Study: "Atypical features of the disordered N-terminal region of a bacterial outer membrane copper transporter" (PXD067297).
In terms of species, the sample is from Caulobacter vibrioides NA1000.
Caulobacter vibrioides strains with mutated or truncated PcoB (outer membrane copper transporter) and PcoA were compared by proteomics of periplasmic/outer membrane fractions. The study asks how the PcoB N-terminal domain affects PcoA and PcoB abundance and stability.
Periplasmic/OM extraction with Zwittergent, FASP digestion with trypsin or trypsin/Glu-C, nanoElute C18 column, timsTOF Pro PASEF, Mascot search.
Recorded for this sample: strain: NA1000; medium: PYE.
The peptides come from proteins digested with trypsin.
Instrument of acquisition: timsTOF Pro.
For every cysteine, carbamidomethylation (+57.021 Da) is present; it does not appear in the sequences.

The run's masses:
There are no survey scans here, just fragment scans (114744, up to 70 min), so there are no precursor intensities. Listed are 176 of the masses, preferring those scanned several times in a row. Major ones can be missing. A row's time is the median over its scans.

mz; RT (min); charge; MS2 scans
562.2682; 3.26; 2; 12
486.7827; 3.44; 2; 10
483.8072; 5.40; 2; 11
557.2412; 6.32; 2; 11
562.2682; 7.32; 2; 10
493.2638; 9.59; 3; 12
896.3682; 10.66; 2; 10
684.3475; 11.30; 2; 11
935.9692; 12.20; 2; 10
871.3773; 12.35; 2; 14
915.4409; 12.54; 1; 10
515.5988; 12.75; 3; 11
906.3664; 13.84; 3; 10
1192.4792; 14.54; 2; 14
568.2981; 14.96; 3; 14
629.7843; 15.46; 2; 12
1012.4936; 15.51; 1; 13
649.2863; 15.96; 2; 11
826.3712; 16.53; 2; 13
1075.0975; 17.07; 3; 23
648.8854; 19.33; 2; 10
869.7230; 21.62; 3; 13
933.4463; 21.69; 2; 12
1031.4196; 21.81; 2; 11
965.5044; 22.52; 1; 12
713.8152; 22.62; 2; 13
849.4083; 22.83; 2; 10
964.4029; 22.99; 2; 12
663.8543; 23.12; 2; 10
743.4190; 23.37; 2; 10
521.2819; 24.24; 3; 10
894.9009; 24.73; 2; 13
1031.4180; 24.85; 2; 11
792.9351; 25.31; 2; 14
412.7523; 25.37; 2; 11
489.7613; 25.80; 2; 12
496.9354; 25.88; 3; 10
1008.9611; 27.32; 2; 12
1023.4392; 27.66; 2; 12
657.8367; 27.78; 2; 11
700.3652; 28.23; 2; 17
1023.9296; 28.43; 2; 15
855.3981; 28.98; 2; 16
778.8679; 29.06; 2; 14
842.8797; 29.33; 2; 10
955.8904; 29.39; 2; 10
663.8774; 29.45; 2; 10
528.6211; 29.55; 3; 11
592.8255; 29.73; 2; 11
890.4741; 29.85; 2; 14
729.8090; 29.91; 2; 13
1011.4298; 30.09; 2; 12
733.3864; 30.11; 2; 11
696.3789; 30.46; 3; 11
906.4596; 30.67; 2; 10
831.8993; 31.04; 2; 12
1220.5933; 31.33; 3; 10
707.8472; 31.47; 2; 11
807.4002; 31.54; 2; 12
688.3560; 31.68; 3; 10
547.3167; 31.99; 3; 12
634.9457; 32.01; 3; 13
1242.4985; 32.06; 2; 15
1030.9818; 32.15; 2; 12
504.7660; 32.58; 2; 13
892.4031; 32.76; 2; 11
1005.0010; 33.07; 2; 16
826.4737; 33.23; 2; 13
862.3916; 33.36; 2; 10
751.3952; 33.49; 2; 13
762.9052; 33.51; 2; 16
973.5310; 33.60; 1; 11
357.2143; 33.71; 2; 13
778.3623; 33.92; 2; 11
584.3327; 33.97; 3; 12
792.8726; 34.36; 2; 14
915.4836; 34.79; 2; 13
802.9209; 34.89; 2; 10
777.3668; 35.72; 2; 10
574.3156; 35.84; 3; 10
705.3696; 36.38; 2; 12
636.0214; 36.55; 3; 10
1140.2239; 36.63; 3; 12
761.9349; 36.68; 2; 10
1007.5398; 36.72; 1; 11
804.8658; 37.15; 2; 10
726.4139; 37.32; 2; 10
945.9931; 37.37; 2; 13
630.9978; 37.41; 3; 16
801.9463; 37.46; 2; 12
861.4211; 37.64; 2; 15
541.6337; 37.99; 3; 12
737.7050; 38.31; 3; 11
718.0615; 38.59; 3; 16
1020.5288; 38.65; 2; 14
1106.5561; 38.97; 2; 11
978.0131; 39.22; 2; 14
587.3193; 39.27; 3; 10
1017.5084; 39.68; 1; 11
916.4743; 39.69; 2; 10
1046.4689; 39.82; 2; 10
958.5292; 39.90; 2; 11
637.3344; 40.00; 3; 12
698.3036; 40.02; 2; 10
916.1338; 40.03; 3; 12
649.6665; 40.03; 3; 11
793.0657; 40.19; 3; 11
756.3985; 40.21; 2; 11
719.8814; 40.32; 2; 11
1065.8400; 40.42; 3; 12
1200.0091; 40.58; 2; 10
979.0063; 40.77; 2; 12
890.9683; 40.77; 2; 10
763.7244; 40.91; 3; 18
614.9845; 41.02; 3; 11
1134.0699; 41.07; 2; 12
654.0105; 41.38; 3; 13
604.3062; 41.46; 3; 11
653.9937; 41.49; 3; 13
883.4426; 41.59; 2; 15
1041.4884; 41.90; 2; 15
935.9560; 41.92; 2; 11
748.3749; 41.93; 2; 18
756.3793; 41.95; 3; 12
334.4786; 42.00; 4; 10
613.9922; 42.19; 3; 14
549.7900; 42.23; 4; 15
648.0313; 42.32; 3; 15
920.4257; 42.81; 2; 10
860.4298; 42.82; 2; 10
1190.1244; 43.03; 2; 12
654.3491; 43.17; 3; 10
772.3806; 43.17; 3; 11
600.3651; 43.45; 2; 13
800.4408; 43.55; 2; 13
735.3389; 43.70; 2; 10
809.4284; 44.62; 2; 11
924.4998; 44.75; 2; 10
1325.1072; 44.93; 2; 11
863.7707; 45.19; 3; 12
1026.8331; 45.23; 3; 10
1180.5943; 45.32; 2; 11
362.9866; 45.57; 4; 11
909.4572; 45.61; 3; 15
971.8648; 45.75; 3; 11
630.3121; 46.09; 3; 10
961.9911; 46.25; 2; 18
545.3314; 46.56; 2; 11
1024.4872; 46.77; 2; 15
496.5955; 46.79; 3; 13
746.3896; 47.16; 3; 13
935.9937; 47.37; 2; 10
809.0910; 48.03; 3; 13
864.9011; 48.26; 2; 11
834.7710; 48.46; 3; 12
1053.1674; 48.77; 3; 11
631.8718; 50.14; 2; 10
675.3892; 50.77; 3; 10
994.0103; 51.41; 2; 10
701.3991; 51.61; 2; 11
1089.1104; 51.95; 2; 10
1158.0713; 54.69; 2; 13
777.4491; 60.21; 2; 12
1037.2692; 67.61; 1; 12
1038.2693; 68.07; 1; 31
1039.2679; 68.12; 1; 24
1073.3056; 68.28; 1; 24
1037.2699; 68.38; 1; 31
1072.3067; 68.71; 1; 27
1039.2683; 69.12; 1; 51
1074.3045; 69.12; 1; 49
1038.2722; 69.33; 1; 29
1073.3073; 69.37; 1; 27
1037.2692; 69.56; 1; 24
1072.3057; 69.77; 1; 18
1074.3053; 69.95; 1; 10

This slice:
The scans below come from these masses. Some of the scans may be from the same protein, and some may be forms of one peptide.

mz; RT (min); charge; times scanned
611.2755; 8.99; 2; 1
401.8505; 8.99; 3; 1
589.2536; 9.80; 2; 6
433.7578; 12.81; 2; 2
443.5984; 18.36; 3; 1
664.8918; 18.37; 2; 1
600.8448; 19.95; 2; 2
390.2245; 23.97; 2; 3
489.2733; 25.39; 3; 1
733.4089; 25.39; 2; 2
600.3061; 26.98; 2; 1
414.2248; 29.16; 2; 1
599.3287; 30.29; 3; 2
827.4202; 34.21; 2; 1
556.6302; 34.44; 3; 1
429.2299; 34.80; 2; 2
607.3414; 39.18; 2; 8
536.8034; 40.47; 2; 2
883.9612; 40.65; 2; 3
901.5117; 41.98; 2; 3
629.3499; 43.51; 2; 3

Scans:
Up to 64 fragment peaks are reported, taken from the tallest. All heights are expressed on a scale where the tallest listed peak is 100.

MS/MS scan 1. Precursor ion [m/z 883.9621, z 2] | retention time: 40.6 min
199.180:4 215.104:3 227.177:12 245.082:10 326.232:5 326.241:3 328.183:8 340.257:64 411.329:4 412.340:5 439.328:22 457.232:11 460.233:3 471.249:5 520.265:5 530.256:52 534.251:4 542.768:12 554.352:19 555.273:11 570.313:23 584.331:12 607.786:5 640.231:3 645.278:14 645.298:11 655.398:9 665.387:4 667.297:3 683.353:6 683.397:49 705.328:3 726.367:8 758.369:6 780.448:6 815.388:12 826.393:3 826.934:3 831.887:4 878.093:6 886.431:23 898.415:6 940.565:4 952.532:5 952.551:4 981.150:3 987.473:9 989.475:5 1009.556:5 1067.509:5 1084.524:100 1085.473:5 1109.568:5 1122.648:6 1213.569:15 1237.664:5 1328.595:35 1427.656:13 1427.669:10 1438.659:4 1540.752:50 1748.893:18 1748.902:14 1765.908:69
Best candidate: LIIVDEPTAGLDPEER (confidence 99%)
Protein: ABC transporter ATP-binding protein (CCNA_03681, A0A0H3CDR3)
Peaks accounted for: a2+ 199.180; int(VD) 215.104; b2+ 227.177; int(IIV) 326.241; b3+ 340.257; b4+ 439.328; int(IVDE) 457.232; y4+ 530.256; y10-NH3++ 534.251; y10++ 542.768; b5+ 554.352; int(PTAGLD) 555.273; y5+ 645.278; a6+ 655.398; b6-H2O+ 665.387; b6+ 683.397; y13-H2O++ 705.328; y6+ 758.369; b7+ 780.448; y7+ 815.388; y8+ 886.431; b9+ 952.532; y9+ 987.473; b10+ 1009.556; y10-NH3+ 1067.509; y10+ 1084.524; b11+ 1122.648; y11+ 1213.569; b12+ 1237.664; y12+ 1328.595; y13+ 1427.669; y14+ 1540.752

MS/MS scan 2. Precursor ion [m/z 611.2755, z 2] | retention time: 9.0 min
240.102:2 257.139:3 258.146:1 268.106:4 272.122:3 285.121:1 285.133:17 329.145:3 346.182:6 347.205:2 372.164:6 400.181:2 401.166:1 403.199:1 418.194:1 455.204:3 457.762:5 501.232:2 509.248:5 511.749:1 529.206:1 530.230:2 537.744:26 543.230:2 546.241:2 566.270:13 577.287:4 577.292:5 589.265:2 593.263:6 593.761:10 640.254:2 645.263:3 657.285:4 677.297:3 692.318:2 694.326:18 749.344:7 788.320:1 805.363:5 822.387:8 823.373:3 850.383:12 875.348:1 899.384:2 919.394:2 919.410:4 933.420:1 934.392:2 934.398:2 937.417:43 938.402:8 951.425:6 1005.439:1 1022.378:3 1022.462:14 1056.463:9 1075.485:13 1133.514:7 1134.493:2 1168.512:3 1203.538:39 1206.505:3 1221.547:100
Best candidate: FHSTGDTETAR (confidence 99%)
Protein: Glycosyltransferase (CCNA_00466, A0A0H3C5G9)
Peaks accounted for: a2+ 257.139; b2+ 285.133; y3+ 347.205; b3+ 372.164; b4-H2O+ 455.204; b5+ 530.230; y10++ 537.744; y5+ 577.292; b6+ 645.263; y6+ 692.318; y7+ 749.344; y8+ 850.383; b8+ 875.348; y9-H2O+ 919.410; y9+ 937.417; y10-H2O+ 1056.463; precursor+ 1221.547
Probable co-eluting peptide: AEAEQQGYNGR [z=2] - b3+ 272.122; y3+ 346.182; b4+ 401.166; y4+ 509.248; y5+ 566.270; b6+ 657.285; y6+ 694.326; y7+ 822.387; y8+ 951.425; y9+ 1022.462

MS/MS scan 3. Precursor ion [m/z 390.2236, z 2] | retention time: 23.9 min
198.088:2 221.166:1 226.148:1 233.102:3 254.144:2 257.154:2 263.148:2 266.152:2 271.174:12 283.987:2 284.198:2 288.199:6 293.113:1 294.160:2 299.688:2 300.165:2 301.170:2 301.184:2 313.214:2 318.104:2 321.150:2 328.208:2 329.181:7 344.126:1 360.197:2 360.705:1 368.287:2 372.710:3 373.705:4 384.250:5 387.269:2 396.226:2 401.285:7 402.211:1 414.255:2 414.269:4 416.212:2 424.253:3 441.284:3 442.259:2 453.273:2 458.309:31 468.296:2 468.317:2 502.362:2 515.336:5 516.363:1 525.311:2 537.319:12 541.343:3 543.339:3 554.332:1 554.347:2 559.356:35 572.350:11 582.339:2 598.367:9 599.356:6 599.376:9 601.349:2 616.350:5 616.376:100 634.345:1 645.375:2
Best candidate: YGTGLLR (confidence 99%)
Protein: Glycosyltransferase (CCNA_00466, A0A0H3C5G9)
Peaks accounted for: y2-NH3+ 271.174; int(GLL) 284.198; y2+ 288.199; y6-H2O++ 299.688; int(GTGL) 329.181; y3+ 401.285; y4-NH3+ 441.284; y4+ 458.309; y5-H2O+ 541.343; y5+ 559.356; y6-H2O+ 598.367; y6-NH3+ 599.356; y6+ 616.376

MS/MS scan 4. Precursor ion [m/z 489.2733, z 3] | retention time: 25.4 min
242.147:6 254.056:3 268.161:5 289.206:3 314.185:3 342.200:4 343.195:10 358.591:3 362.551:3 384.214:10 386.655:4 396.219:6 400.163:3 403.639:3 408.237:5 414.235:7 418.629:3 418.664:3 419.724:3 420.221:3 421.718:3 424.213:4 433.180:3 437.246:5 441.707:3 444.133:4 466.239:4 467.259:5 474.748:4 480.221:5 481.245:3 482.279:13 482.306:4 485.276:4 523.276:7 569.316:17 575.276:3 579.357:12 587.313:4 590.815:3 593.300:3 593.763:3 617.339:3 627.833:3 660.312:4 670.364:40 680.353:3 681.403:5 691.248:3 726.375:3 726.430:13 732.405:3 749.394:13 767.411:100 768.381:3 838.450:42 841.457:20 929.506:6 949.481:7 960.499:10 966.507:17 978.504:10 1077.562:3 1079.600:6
Best candidate: TIATLQAPTSGHIR (confidence 99%)
Protein: ABC transporter ATP-binding protein (CCNA_03681, A0A0H3CDR3)
Peaks accounted for: int(LQ) 242.147; b3-H2O+ 268.161; int(TLQ) 343.195; y7++ 384.214; y3-NH3+ 408.237; int(ATLQ) 414.235; y8++ 419.724; y9-H2O++ 474.748; int(PTSGH) 480.221; y4+ 482.279; b5-H2O+ 482.306; y5+ 569.316; y11++ 590.815; int(PTSGHI) 593.300; y12-H2O++ 617.339; y6+ 670.364; b7-H2O+ 681.403; y7-H2O+ 749.394; y7+ 767.411; y8+ 838.450; y9-NH3+ 949.481; y9+ 966.507; y10+ 1079.600
Probable co-eluting peptide: HDFPLPPR [z=2] - b3+ 400.163; y5+ 579.357; y6+ 726.430; y7+ 841.457

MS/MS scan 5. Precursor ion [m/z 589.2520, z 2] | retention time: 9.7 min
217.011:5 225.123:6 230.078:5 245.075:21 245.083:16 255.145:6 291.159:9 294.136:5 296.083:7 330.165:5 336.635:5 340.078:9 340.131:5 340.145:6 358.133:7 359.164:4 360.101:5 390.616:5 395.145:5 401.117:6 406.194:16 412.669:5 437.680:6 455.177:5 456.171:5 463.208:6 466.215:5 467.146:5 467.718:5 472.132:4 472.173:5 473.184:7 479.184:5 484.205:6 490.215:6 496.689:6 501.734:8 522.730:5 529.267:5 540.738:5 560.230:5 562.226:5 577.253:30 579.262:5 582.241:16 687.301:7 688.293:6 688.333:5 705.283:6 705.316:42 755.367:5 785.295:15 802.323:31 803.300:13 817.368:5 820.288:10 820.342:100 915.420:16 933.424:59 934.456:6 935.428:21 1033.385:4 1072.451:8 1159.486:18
Best candidate: DELDQNGDGSK (confidence 99%)
Protein: Glycosyltransferase (CCNA_00466, A0A0H3C5G9)
Peaks accounted for: int(GDG) 230.078; b2+ 245.075; y3+ 291.159; a3+ 330.165; b3-H2O+ 340.145; int(DQN) 358.133; y4+ 406.194; b4-H2O+ 455.177; y5+ 463.208; b4+ 473.184; y10-H2O++ 522.730; y6-NH3+ 560.230; y6+ 577.253; y7-H2O+ 687.301; y7-NH3+ 688.293; y7+ 705.316; y8-H2O+ 802.323; y8-NH3+ 803.300; y8+ 820.342; y9-H2O+ 915.420; y9+ 933.424

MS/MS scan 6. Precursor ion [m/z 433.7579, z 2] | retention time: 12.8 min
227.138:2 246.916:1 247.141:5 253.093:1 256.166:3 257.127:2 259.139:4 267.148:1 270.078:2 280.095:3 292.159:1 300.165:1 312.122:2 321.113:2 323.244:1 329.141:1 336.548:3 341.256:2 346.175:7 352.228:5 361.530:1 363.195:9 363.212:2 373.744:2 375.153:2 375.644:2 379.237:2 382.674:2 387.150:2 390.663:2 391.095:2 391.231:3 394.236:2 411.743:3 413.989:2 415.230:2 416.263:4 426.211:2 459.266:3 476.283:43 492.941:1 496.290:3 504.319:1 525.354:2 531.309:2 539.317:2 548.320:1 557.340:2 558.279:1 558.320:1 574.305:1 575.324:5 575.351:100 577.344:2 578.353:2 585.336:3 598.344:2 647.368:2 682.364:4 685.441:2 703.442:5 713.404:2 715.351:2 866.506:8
Best candidate: YKVISTR (confidence 99%)
Protein: ABC transporter ATP-binding protein (CCNA_03681, A0A0H3CDR3)
Peaks accounted for: y2-NH3+ 259.139; int(KVI) 341.256; y3-NH3+ 346.175; y6++ 352.228; y3+ 363.195; b3+ 391.231; y4+ 476.283; b4+ 504.319; y5-H2O+ 557.340; y5-NH3+ 558.320; y5+ 575.351; y6-H2O+ 685.441; y6+ 703.442; precursor+ 866.506

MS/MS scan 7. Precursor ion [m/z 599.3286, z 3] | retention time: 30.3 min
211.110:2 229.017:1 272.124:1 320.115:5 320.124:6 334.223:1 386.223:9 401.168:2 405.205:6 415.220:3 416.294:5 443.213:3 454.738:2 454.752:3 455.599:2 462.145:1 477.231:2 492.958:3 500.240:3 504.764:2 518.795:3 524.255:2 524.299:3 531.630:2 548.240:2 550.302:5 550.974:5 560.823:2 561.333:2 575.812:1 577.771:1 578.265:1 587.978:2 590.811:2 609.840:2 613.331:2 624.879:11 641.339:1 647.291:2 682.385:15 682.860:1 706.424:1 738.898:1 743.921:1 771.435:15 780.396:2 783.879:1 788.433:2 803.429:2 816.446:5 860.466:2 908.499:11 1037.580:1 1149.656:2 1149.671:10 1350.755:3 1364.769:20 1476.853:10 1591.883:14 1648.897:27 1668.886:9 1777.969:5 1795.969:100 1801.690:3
Best candidate: FGDIDVLKHPEELRK (confidence 99%)
Protein: ABC transporter ATP-binding protein (CCNA_03681, A0A0H3CDR3)
Peaks accounted for: b3+ 320.124; y6++ 386.223; int(GDID) 401.168; y3+ 416.294; int(DIDV) 443.213; y7++ 454.752; y12+++ 492.958; b9-NH3++ 504.764; y8++ 518.795; b5+ 548.240; y14+++ 550.302; y10++ 624.879; b6+ 647.291; y11++ 682.385; y6+ 771.435; b14-H2O++ 816.446; y7+ 908.499; y9+ 1149.671; y12+ 1476.853; y13+ 1591.883; y14+ 1648.897; precursor+ 1795.969

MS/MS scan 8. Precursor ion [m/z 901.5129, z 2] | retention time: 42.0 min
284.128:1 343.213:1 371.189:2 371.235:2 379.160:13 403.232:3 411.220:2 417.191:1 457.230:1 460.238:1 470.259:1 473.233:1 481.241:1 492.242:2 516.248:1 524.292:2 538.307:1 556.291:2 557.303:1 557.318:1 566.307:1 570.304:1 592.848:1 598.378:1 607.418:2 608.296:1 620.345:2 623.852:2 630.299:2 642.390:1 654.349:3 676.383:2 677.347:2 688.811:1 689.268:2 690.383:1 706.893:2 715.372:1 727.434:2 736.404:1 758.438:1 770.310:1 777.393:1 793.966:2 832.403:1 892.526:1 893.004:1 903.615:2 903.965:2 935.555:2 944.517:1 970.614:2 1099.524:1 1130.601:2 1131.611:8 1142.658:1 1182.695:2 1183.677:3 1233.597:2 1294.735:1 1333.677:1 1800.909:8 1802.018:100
Best candidate: SQYIKPDLVNVVTLGR (confidence 90%)
Protein: Glycosyltransferase (CCNA_00466, A0A0H3C5G9)
Peaks accounted for: b3+ 379.160; b4+ 492.242; b5+ 620.345; y7+ 758.438; y14++ 793.966; precursor-NH3++ 893.004; y9+ 970.614; y11+ 1182.695; precursor+ 1802.018

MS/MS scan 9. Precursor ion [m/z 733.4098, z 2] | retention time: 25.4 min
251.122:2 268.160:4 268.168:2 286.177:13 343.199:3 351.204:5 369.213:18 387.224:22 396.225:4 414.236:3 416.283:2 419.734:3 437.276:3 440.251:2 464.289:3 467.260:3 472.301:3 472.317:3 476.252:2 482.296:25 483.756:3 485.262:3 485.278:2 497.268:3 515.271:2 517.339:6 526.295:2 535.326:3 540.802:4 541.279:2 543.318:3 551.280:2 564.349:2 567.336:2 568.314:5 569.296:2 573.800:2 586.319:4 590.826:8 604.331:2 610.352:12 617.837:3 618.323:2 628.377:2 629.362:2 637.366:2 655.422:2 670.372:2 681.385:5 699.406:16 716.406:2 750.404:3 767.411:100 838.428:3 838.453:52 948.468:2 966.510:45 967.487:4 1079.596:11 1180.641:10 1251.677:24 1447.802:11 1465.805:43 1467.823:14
Same neutral mass as scan 4, at another charge and at about the same time. Shared peaks include scan 4's y6+, y7+, y8+, y8++, y9+, y10+ and y11++.
Best candidate: TIATLQAPTSGHIR (confidence 99%)
Protein: ABC transporter ATP-binding protein (CCNA_03681, A0A0H3CDR3)
Peaks accounted for: b3-H2O+ 268.168; b3+ 286.177; int(TLQ) 343.199; b4-H2O+ 369.213; b4+ 387.224; int(ATLQ) 414.236; y8++ 419.734; b5-H2O+ 482.296; y9++ 483.756; y11++ 590.826; b6-H2O+ 610.352; y12-NH3++ 617.837; b6+ 628.377; y6+ 670.372; b7-H2O+ 681.385; b7+ 699.406; y7-NH3+ 750.404; y7+ 767.411; y8+ 838.453; y9+ 966.510; y10+ 1079.596; y11+ 1180.641; y12+ 1251.677; precursor+ 1465.805

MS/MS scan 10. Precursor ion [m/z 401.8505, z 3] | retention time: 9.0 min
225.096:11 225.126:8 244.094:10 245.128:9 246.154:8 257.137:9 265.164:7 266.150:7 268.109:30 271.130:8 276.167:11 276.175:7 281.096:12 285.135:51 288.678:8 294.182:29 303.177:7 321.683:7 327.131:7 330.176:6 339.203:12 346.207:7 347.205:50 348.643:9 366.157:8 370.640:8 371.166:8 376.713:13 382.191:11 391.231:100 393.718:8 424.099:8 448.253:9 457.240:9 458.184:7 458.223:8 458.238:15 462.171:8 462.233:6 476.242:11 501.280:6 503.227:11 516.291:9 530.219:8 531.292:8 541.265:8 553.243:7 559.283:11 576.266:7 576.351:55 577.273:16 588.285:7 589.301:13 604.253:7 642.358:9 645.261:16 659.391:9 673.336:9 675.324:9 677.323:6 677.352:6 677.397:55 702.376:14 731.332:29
Against scan 2, the neutral mass is about 18.01 Da lighter. Recurring here: that scan's b2+, b6+ and y3+. Moved by the same mass: scan 2's y5+ to 559.283, y7+ to 731.332.
Best candidate: FHSTGDT[Dehydrated]ETAR (confidence 65%) or FHSTGDTE[Dehydrated]TAR (confidence 25%)
The site of the modification is ambiguous.
Protein: Glycosyltransferase (CCNA_00466, A0A0H3C5G9)
Peaks accounted for (best match): y2+ 246.154; a2+ 257.137; b2+ 285.135; y3-NH3+ 330.176; y3+ 347.205; y4-H2O+ 458.238; y4+ 476.242; y5-H2O+ 541.265; y5+ 559.283; b6+ 645.261; y7+ 731.332

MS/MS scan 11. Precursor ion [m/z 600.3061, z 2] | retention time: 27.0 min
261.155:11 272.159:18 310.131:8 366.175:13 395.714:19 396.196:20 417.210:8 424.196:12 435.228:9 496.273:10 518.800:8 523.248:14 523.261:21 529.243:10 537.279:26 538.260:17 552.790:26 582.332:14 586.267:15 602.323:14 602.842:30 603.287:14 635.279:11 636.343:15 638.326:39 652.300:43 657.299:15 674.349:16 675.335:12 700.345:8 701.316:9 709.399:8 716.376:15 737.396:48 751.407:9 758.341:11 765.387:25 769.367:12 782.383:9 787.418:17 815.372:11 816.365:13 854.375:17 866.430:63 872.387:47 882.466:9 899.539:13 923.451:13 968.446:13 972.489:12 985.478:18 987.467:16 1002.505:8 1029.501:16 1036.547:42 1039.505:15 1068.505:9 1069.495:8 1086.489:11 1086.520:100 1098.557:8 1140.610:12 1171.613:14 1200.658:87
Best candidate: unassigned

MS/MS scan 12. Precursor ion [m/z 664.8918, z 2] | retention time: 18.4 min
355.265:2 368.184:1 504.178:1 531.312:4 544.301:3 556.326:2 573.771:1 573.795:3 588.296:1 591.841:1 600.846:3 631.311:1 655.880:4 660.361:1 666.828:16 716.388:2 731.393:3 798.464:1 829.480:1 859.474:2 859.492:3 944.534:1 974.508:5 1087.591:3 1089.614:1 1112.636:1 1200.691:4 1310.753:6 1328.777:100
Best candidate: KIIDKAELEAAK (confidence 99%)
Protein: ABC transporter ATP-binding protein (CCNA_03681, A0A0H3CDR3)
Peaks accounted for: b3+ 355.265; y5+ 531.312; y10++ 544.301; b10++ 556.326; b11++ 591.841; y11++ 600.846; precursor-H2O++ 655.880; y6+ 660.361; y7+ 731.393; b7+ 798.464; y8+ 859.492; y9+ 974.508; y10+ 1087.591; y11+ 1200.691; precursor+ 1328.777

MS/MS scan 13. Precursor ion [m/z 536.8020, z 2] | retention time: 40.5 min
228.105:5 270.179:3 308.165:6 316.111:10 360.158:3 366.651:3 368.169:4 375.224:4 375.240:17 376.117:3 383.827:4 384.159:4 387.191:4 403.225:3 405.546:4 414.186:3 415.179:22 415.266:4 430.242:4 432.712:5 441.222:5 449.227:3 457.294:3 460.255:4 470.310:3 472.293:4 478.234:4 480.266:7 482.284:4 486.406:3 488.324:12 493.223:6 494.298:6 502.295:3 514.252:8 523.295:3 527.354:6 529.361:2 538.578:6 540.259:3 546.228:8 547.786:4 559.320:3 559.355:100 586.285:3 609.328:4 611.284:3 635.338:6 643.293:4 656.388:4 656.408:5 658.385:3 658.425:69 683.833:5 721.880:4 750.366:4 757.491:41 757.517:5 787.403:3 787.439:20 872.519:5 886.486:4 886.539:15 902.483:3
Best candidate: DAEVVALLSR (confidence 99%)
Protein: Glycosyltransferase (CCNA_00466, A0A0H3C5G9)
Peaks accounted for: int(VVA) 270.179; b3+ 316.111; y3+ 375.240; a4+ 387.191; b4+ 415.179; y4-H2O+ 470.310; y4+ 488.324; b5+ 514.252; y5+ 559.355; y6+ 658.425; y7+ 757.491; y8+ 886.539

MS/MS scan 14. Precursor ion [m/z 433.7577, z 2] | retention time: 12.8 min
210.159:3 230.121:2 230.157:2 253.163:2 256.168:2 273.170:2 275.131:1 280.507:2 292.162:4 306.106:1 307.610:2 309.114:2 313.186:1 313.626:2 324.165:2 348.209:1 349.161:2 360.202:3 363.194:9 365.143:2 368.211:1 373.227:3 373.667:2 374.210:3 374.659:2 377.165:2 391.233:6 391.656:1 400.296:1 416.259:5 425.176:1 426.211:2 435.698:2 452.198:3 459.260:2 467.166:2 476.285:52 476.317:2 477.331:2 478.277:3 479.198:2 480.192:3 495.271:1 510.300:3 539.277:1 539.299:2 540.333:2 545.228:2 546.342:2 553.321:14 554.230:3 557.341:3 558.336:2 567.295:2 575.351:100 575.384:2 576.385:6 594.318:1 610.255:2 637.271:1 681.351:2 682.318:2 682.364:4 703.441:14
The same precursor as scan 6 and at about the same time. Shared peaks include scan 6's b3+, y3+, y4+, y5+ and y6+.
Best candidate: YKVISTR (confidence 98%)
Protein: ABC transporter ATP-binding protein (CCNA_03681, A0A0H3CDR3)
Peaks accounted for: b2+ 292.162; y3+ 363.194; b3-H2O+ 373.227; b3-NH3+ 374.210; b3+ 391.233; y4-NH3+ 459.260; y4+ 476.285; y5-H2O+ 557.341; y5-NH3+ 558.336; y5+ 575.351; y6+ 703.441

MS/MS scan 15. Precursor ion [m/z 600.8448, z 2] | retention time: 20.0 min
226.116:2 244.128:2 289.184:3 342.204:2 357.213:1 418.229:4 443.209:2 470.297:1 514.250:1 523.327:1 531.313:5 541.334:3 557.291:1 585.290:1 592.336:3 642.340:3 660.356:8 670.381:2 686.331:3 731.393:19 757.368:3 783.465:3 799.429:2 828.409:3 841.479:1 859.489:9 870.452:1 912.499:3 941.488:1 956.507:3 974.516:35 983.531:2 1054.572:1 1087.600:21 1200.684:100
Relative to scan 12, the neutral mass is about 128.09 Da lighter. Shared peaks include scan 12's y5+, y6+, y7+, y8+, y9+ and y10+. Shifted by that mass: scan 12's b7+ to 670.381 (b6+ here).
Best candidate: IIDKAELEAAK (confidence 99%)
Protein: ABC transporter ATP-binding protein (CCNA_03681, A0A0H3CDR3)
Peaks accounted for: int(DK) 244.128; y3+ 289.184; b3+ 342.204; int(IDK) 357.213; y4+ 418.229; b4+ 470.297; b5-H2O+ 523.327; y5+ 531.313; b5+ 541.334; precursor-NH3++ 592.336; y6-H2O+ 642.340; y6+ 660.356; b6+ 670.381; y7+ 731.393; b7+ 783.465; y8-H2O+ 841.479; y8+ 859.489; b8+ 912.499; y9-H2O+ 956.507; y9+ 974.516; b9+ 983.531; b10+ 1054.572; y10+ 1087.600; precursor+ 1200.684

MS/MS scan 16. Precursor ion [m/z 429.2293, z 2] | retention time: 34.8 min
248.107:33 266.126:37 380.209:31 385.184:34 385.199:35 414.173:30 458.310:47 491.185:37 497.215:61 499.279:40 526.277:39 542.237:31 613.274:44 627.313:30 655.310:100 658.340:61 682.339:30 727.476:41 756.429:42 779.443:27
Best candidate: unknown

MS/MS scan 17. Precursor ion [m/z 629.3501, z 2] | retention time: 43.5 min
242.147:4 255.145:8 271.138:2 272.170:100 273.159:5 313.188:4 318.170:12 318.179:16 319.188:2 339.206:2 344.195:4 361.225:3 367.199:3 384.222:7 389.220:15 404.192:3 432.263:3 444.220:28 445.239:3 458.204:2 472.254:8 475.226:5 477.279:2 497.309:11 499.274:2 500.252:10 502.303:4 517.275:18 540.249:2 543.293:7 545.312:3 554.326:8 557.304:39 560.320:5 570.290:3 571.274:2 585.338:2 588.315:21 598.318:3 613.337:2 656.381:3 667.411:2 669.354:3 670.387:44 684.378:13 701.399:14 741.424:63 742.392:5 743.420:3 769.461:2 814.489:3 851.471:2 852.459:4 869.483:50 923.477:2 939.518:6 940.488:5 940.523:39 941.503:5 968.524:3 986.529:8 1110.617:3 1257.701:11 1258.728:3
Best candidate: FGIAQALIGDPR (confidence 99%)
Protein: ABC transporter ATP-binding protein (CCNA_03681, A0A0H3CDR3)
Peaks accounted for: int(GIA) 242.147; y2-NH3+ 255.145; int(AQA) 271.138; y2+ 272.170; int(IAQ) 313.188; b3+ 318.179; a4+ 361.225; int(IAQA) 384.222; b4+ 389.220; y4+ 444.220; b5-H2O+ 499.274; b5-NH3+ 500.252; b5+ 517.275; y5+ 557.304; a6+ 560.320; b6+ 588.315; y6+ 670.387; b7-NH3+ 684.378; b7+ 701.399; y7+ 741.424; b8+ 814.489; y8-H2O+ 851.471; y8-NH3+ 852.459; y8+ 869.483; y9+ 940.523; b10-H2O+ 968.524; b10+ 986.529; y11+ 1110.617; precursor+ 1257.701

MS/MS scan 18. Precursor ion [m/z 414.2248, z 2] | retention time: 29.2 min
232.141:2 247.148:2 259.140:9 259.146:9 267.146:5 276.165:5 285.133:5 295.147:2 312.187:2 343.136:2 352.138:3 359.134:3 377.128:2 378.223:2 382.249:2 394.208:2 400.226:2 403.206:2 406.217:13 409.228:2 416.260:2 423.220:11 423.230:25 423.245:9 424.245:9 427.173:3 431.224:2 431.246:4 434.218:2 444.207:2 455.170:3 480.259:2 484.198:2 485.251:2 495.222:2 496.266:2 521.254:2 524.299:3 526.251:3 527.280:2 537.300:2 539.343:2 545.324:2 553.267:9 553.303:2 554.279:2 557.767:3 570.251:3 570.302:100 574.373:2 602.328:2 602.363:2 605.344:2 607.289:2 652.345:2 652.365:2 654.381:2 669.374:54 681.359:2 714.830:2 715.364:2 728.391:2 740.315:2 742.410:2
Best candidate: SAVFFTR (confidence 98%)
Protein: Glycosyltransferase (CCNA_00466, A0A0H3C5G9)
Peaks accounted for: y2-NH3+ 259.140; y2+ 276.165; int(FF) 295.147; y3-NH3+ 406.217; y3+ 423.230; y4-NH3+ 553.267; y4+ 570.302; y5-NH3+ 652.345; y5+ 669.374

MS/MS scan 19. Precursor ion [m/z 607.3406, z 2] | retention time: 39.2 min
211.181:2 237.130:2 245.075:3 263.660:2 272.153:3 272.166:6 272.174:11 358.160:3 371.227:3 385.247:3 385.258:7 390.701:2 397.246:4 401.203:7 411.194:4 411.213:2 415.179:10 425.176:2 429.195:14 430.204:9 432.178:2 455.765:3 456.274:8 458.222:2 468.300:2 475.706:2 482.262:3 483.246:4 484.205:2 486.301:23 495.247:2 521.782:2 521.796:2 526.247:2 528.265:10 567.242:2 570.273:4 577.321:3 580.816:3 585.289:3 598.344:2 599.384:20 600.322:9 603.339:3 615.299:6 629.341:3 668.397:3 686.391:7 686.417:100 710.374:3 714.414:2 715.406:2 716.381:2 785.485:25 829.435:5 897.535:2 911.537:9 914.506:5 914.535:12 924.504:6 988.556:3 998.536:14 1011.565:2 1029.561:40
Best candidate: ALDEVSLTIPR (confidence 99%)
Protein: ABC transporter ATP-binding protein (CCNA_03681, A0A0H3CDR3)
Peaks accounted for: int(DE) 245.075; a3+ 272.166; y2+ 272.174; int(LDE) 358.160; y3+ 385.258; a4+ 401.203; b4-H2O+ 411.194; b4+ 429.195; y4-H2O+ 468.300; y4+ 486.301; b5+ 528.265; precursor-H2O++ 598.344; y5+ 599.384; b6+ 615.299; y6-H2O+ 668.397; y6+ 686.417; b7-H2O+ 710.374; y7+ 785.485; b8+ 829.435; y8+ 914.535; b9-H2O+ 924.504; y9-H2O+ 1011.565; y9+ 1029.561

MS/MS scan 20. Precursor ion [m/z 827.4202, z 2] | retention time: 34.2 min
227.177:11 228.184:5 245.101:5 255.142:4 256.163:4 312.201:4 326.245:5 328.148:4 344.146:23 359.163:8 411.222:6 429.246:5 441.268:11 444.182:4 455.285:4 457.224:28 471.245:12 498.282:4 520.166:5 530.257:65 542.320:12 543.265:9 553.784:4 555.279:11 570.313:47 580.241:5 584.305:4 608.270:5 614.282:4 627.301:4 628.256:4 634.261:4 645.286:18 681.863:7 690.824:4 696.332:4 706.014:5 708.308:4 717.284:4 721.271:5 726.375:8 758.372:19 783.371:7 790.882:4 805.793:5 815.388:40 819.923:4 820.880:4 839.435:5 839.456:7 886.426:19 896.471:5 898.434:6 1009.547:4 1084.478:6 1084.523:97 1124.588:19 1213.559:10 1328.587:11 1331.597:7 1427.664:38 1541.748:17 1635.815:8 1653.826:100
Compared with scan 1, this peptide measures about 113.08 Da lighter. The peaks in common include scan 1's y5+, y6+, y7+, y8+, y10+, y11+, y12+ and y13+. Moved by the same mass: scan 1's b4+ to 326.245 (b3+ here), b5+ to 441.268 (b4+ here), b6+ to 570.313 (b5+ here), b9+ to 839.456 (b8+ here), b10+ to 896.471 (b9+ here).
Best candidate: IIVDEPTAGLDPEER (confidence 99%)
Protein: ABC transporter ATP-binding protein (CCNA_03681, A0A0H3CDR3)
Peaks accounted for: b2+ 227.177; b3+ 326.245; int(EPT) 328.148; int(VDE) 344.146; b4+ 441.268; y4+ 530.257; a5+ 542.320; int(PTAGLD) 555.279; b5+ 570.313; y5-NH3+ 628.256; y5+ 645.286; y6+ 758.372; y7+ 815.388; b8+ 839.456; y8+ 886.426; b9+ 896.471; b10+ 1009.547; y10+ 1084.523; b11+ 1124.588; y11+ 1213.559; y12+ 1328.587; y13+ 1427.664; precursor+ 1653.826

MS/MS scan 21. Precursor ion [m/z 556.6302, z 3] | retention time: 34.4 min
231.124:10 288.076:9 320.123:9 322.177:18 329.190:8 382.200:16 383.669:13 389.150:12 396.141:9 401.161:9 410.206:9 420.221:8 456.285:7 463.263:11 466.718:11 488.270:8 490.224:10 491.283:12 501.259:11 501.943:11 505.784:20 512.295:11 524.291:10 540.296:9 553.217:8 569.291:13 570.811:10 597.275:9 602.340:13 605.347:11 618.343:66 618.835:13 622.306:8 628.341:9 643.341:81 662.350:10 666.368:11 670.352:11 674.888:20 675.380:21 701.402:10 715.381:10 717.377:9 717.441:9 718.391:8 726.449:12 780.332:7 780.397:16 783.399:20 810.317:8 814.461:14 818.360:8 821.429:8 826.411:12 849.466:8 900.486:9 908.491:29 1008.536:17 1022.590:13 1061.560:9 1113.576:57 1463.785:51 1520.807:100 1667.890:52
Against scan 7, this peptide measures about 128.10 Da lighter. Recurring here: that scan's b3+. Shifted by that mass, divided by the ion's charge: scan 7's y6+ to 643.341 (y5+ here), y6++ to 322.177 (y5++ here), y7+ to 780.397 (y6+ here), y11++ to 618.343 (y10++ here), y13+ to 1463.785 (y12+ here).
Best candidate: FGDIDVLKHPEELR (confidence 99%)
Protein: ABC transporter ATP-binding protein (CCNA_03681, A0A0H3CDR3)
Peaks accounted for: b3+ 320.123; y5++ 322.177; int(DVLK) 456.285; y10++ 618.343; y5+ 643.341; y11-NH3++ 666.368; y11++ 674.888; y6+ 780.397; y7+ 908.491; y12+ 1463.785; y13+ 1520.807

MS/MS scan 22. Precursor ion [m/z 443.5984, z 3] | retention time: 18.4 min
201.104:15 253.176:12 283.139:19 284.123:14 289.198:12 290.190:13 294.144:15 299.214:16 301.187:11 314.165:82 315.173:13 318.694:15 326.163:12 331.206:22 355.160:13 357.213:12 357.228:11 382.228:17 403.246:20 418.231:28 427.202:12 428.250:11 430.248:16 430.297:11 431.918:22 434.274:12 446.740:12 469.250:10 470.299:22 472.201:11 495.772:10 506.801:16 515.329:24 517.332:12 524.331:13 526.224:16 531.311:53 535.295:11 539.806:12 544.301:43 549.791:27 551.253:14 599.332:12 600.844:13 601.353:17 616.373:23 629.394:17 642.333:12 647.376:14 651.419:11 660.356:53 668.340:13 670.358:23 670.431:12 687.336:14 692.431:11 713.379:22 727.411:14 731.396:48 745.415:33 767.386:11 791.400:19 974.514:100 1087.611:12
Same neutral mass as scan 12, in a different charge state and at about the same time. Recurring here: scan 12's y5+, y6+, y7+, y9+, y10+, y10++ and y11++.
Best candidate: KIIDKAELEAAK (confidence 99%)
Protein: ABC transporter ATP-binding protein (CCNA_03681, A0A0H3CDR3)
Peaks accounted for: y4-NH3++ 201.104; int(IDK) 357.213; y4+ 418.231; int(IDKA) 428.250; y8++ 430.248; b4+ 470.299; y5+ 531.311; y10-H2O++ 535.295; y10++ 544.301; y11++ 600.844; b6-H2O+ 651.419; y6+ 660.356; y7-H2O+ 713.379; y7+ 731.396; y9+ 974.514; y10+ 1087.611

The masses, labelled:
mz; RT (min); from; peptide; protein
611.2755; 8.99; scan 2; FHSTGDTETAR; Glycosyltransferase (A0A0H3C5G9)
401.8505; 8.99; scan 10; FHSTGDT[Dehydrated]ETAR (site uncertain); Glycosyltransferase (A0A0H3C5G9)
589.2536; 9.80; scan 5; DELDQNGDGSK; Glycosyltransferase (A0A0H3C5G9)
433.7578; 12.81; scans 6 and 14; YKVISTR; ABC transporter ATP-binding protein (A0A0H3CDR3)
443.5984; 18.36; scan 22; KIIDKAELEAAK; ABC transporter ATP-binding protein (A0A0H3CDR3)
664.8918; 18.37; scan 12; KIIDKAELEAAK; ABC transporter ATP-binding protein (A0A0H3CDR3)
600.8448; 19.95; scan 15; IIDKAELEAAK; ABC transporter ATP-binding protein (A0A0H3CDR3)
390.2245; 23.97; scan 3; YGTGLLR; Glycosyltransferase (A0A0H3C5G9)
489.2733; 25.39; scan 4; TIATLQAPTSGHIR; ABC transporter ATP-binding protein (A0A0H3CDR3)
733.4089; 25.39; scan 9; TIATLQAPTSGHIR; ABC transporter ATP-binding protein (A0A0H3CDR3)
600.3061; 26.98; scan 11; unlabelled; -
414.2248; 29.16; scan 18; SAVFFTR; Glycosyltransferase (A0A0H3C5G9)
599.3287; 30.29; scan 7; FGDIDVLKHPEELRK; ABC transporter ATP-binding protein (A0A0H3CDR3)
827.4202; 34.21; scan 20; IIVDEPTAGLDPEER; ABC transporter ATP-binding protein (A0A0H3CDR3)
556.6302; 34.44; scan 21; FGDIDVLKHPEELR; ABC transporter ATP-binding protein (A0A0H3CDR3)
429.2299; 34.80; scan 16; unlabelled; -
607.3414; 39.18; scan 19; ALDEVSLTIPR; ABC transporter ATP-binding protein (A0A0H3CDR3)
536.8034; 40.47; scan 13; DAEVVALLSR; Glycosyltransferase (A0A0H3C5G9)
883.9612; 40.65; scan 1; LIIVDEPTAGLDPEER; ABC transporter ATP-binding protein (A0A0H3CDR3)
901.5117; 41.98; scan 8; SQYIKPDLVNVVTLGR; Glycosyltransferase (A0A0H3C5G9)
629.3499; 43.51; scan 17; FGIAQALIGDPR; ABC transporter ATP-binding protein (A0A0H3CDR3)

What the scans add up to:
- Scans 1, 4, 6, 7, 9, 12, 14, 15, 17, 19, 20, 21 and 22: 10 peptides of ABC transporter ATP-binding protein (CCNA_03681, A0A0H3CDR3). These scans cover residues 17-27, 46-74, 142-169, 230-241 and 244-250 of its 294 residues.
- Scans 2, 3, 5, 8, 10, 13 and 18: 6 peptides of Glycosyltransferase (CCNA_00466, A0A0H3C5G9). These scans cover residues 137-154, 209-235, 307-316 and 332-338 of its 414 residues.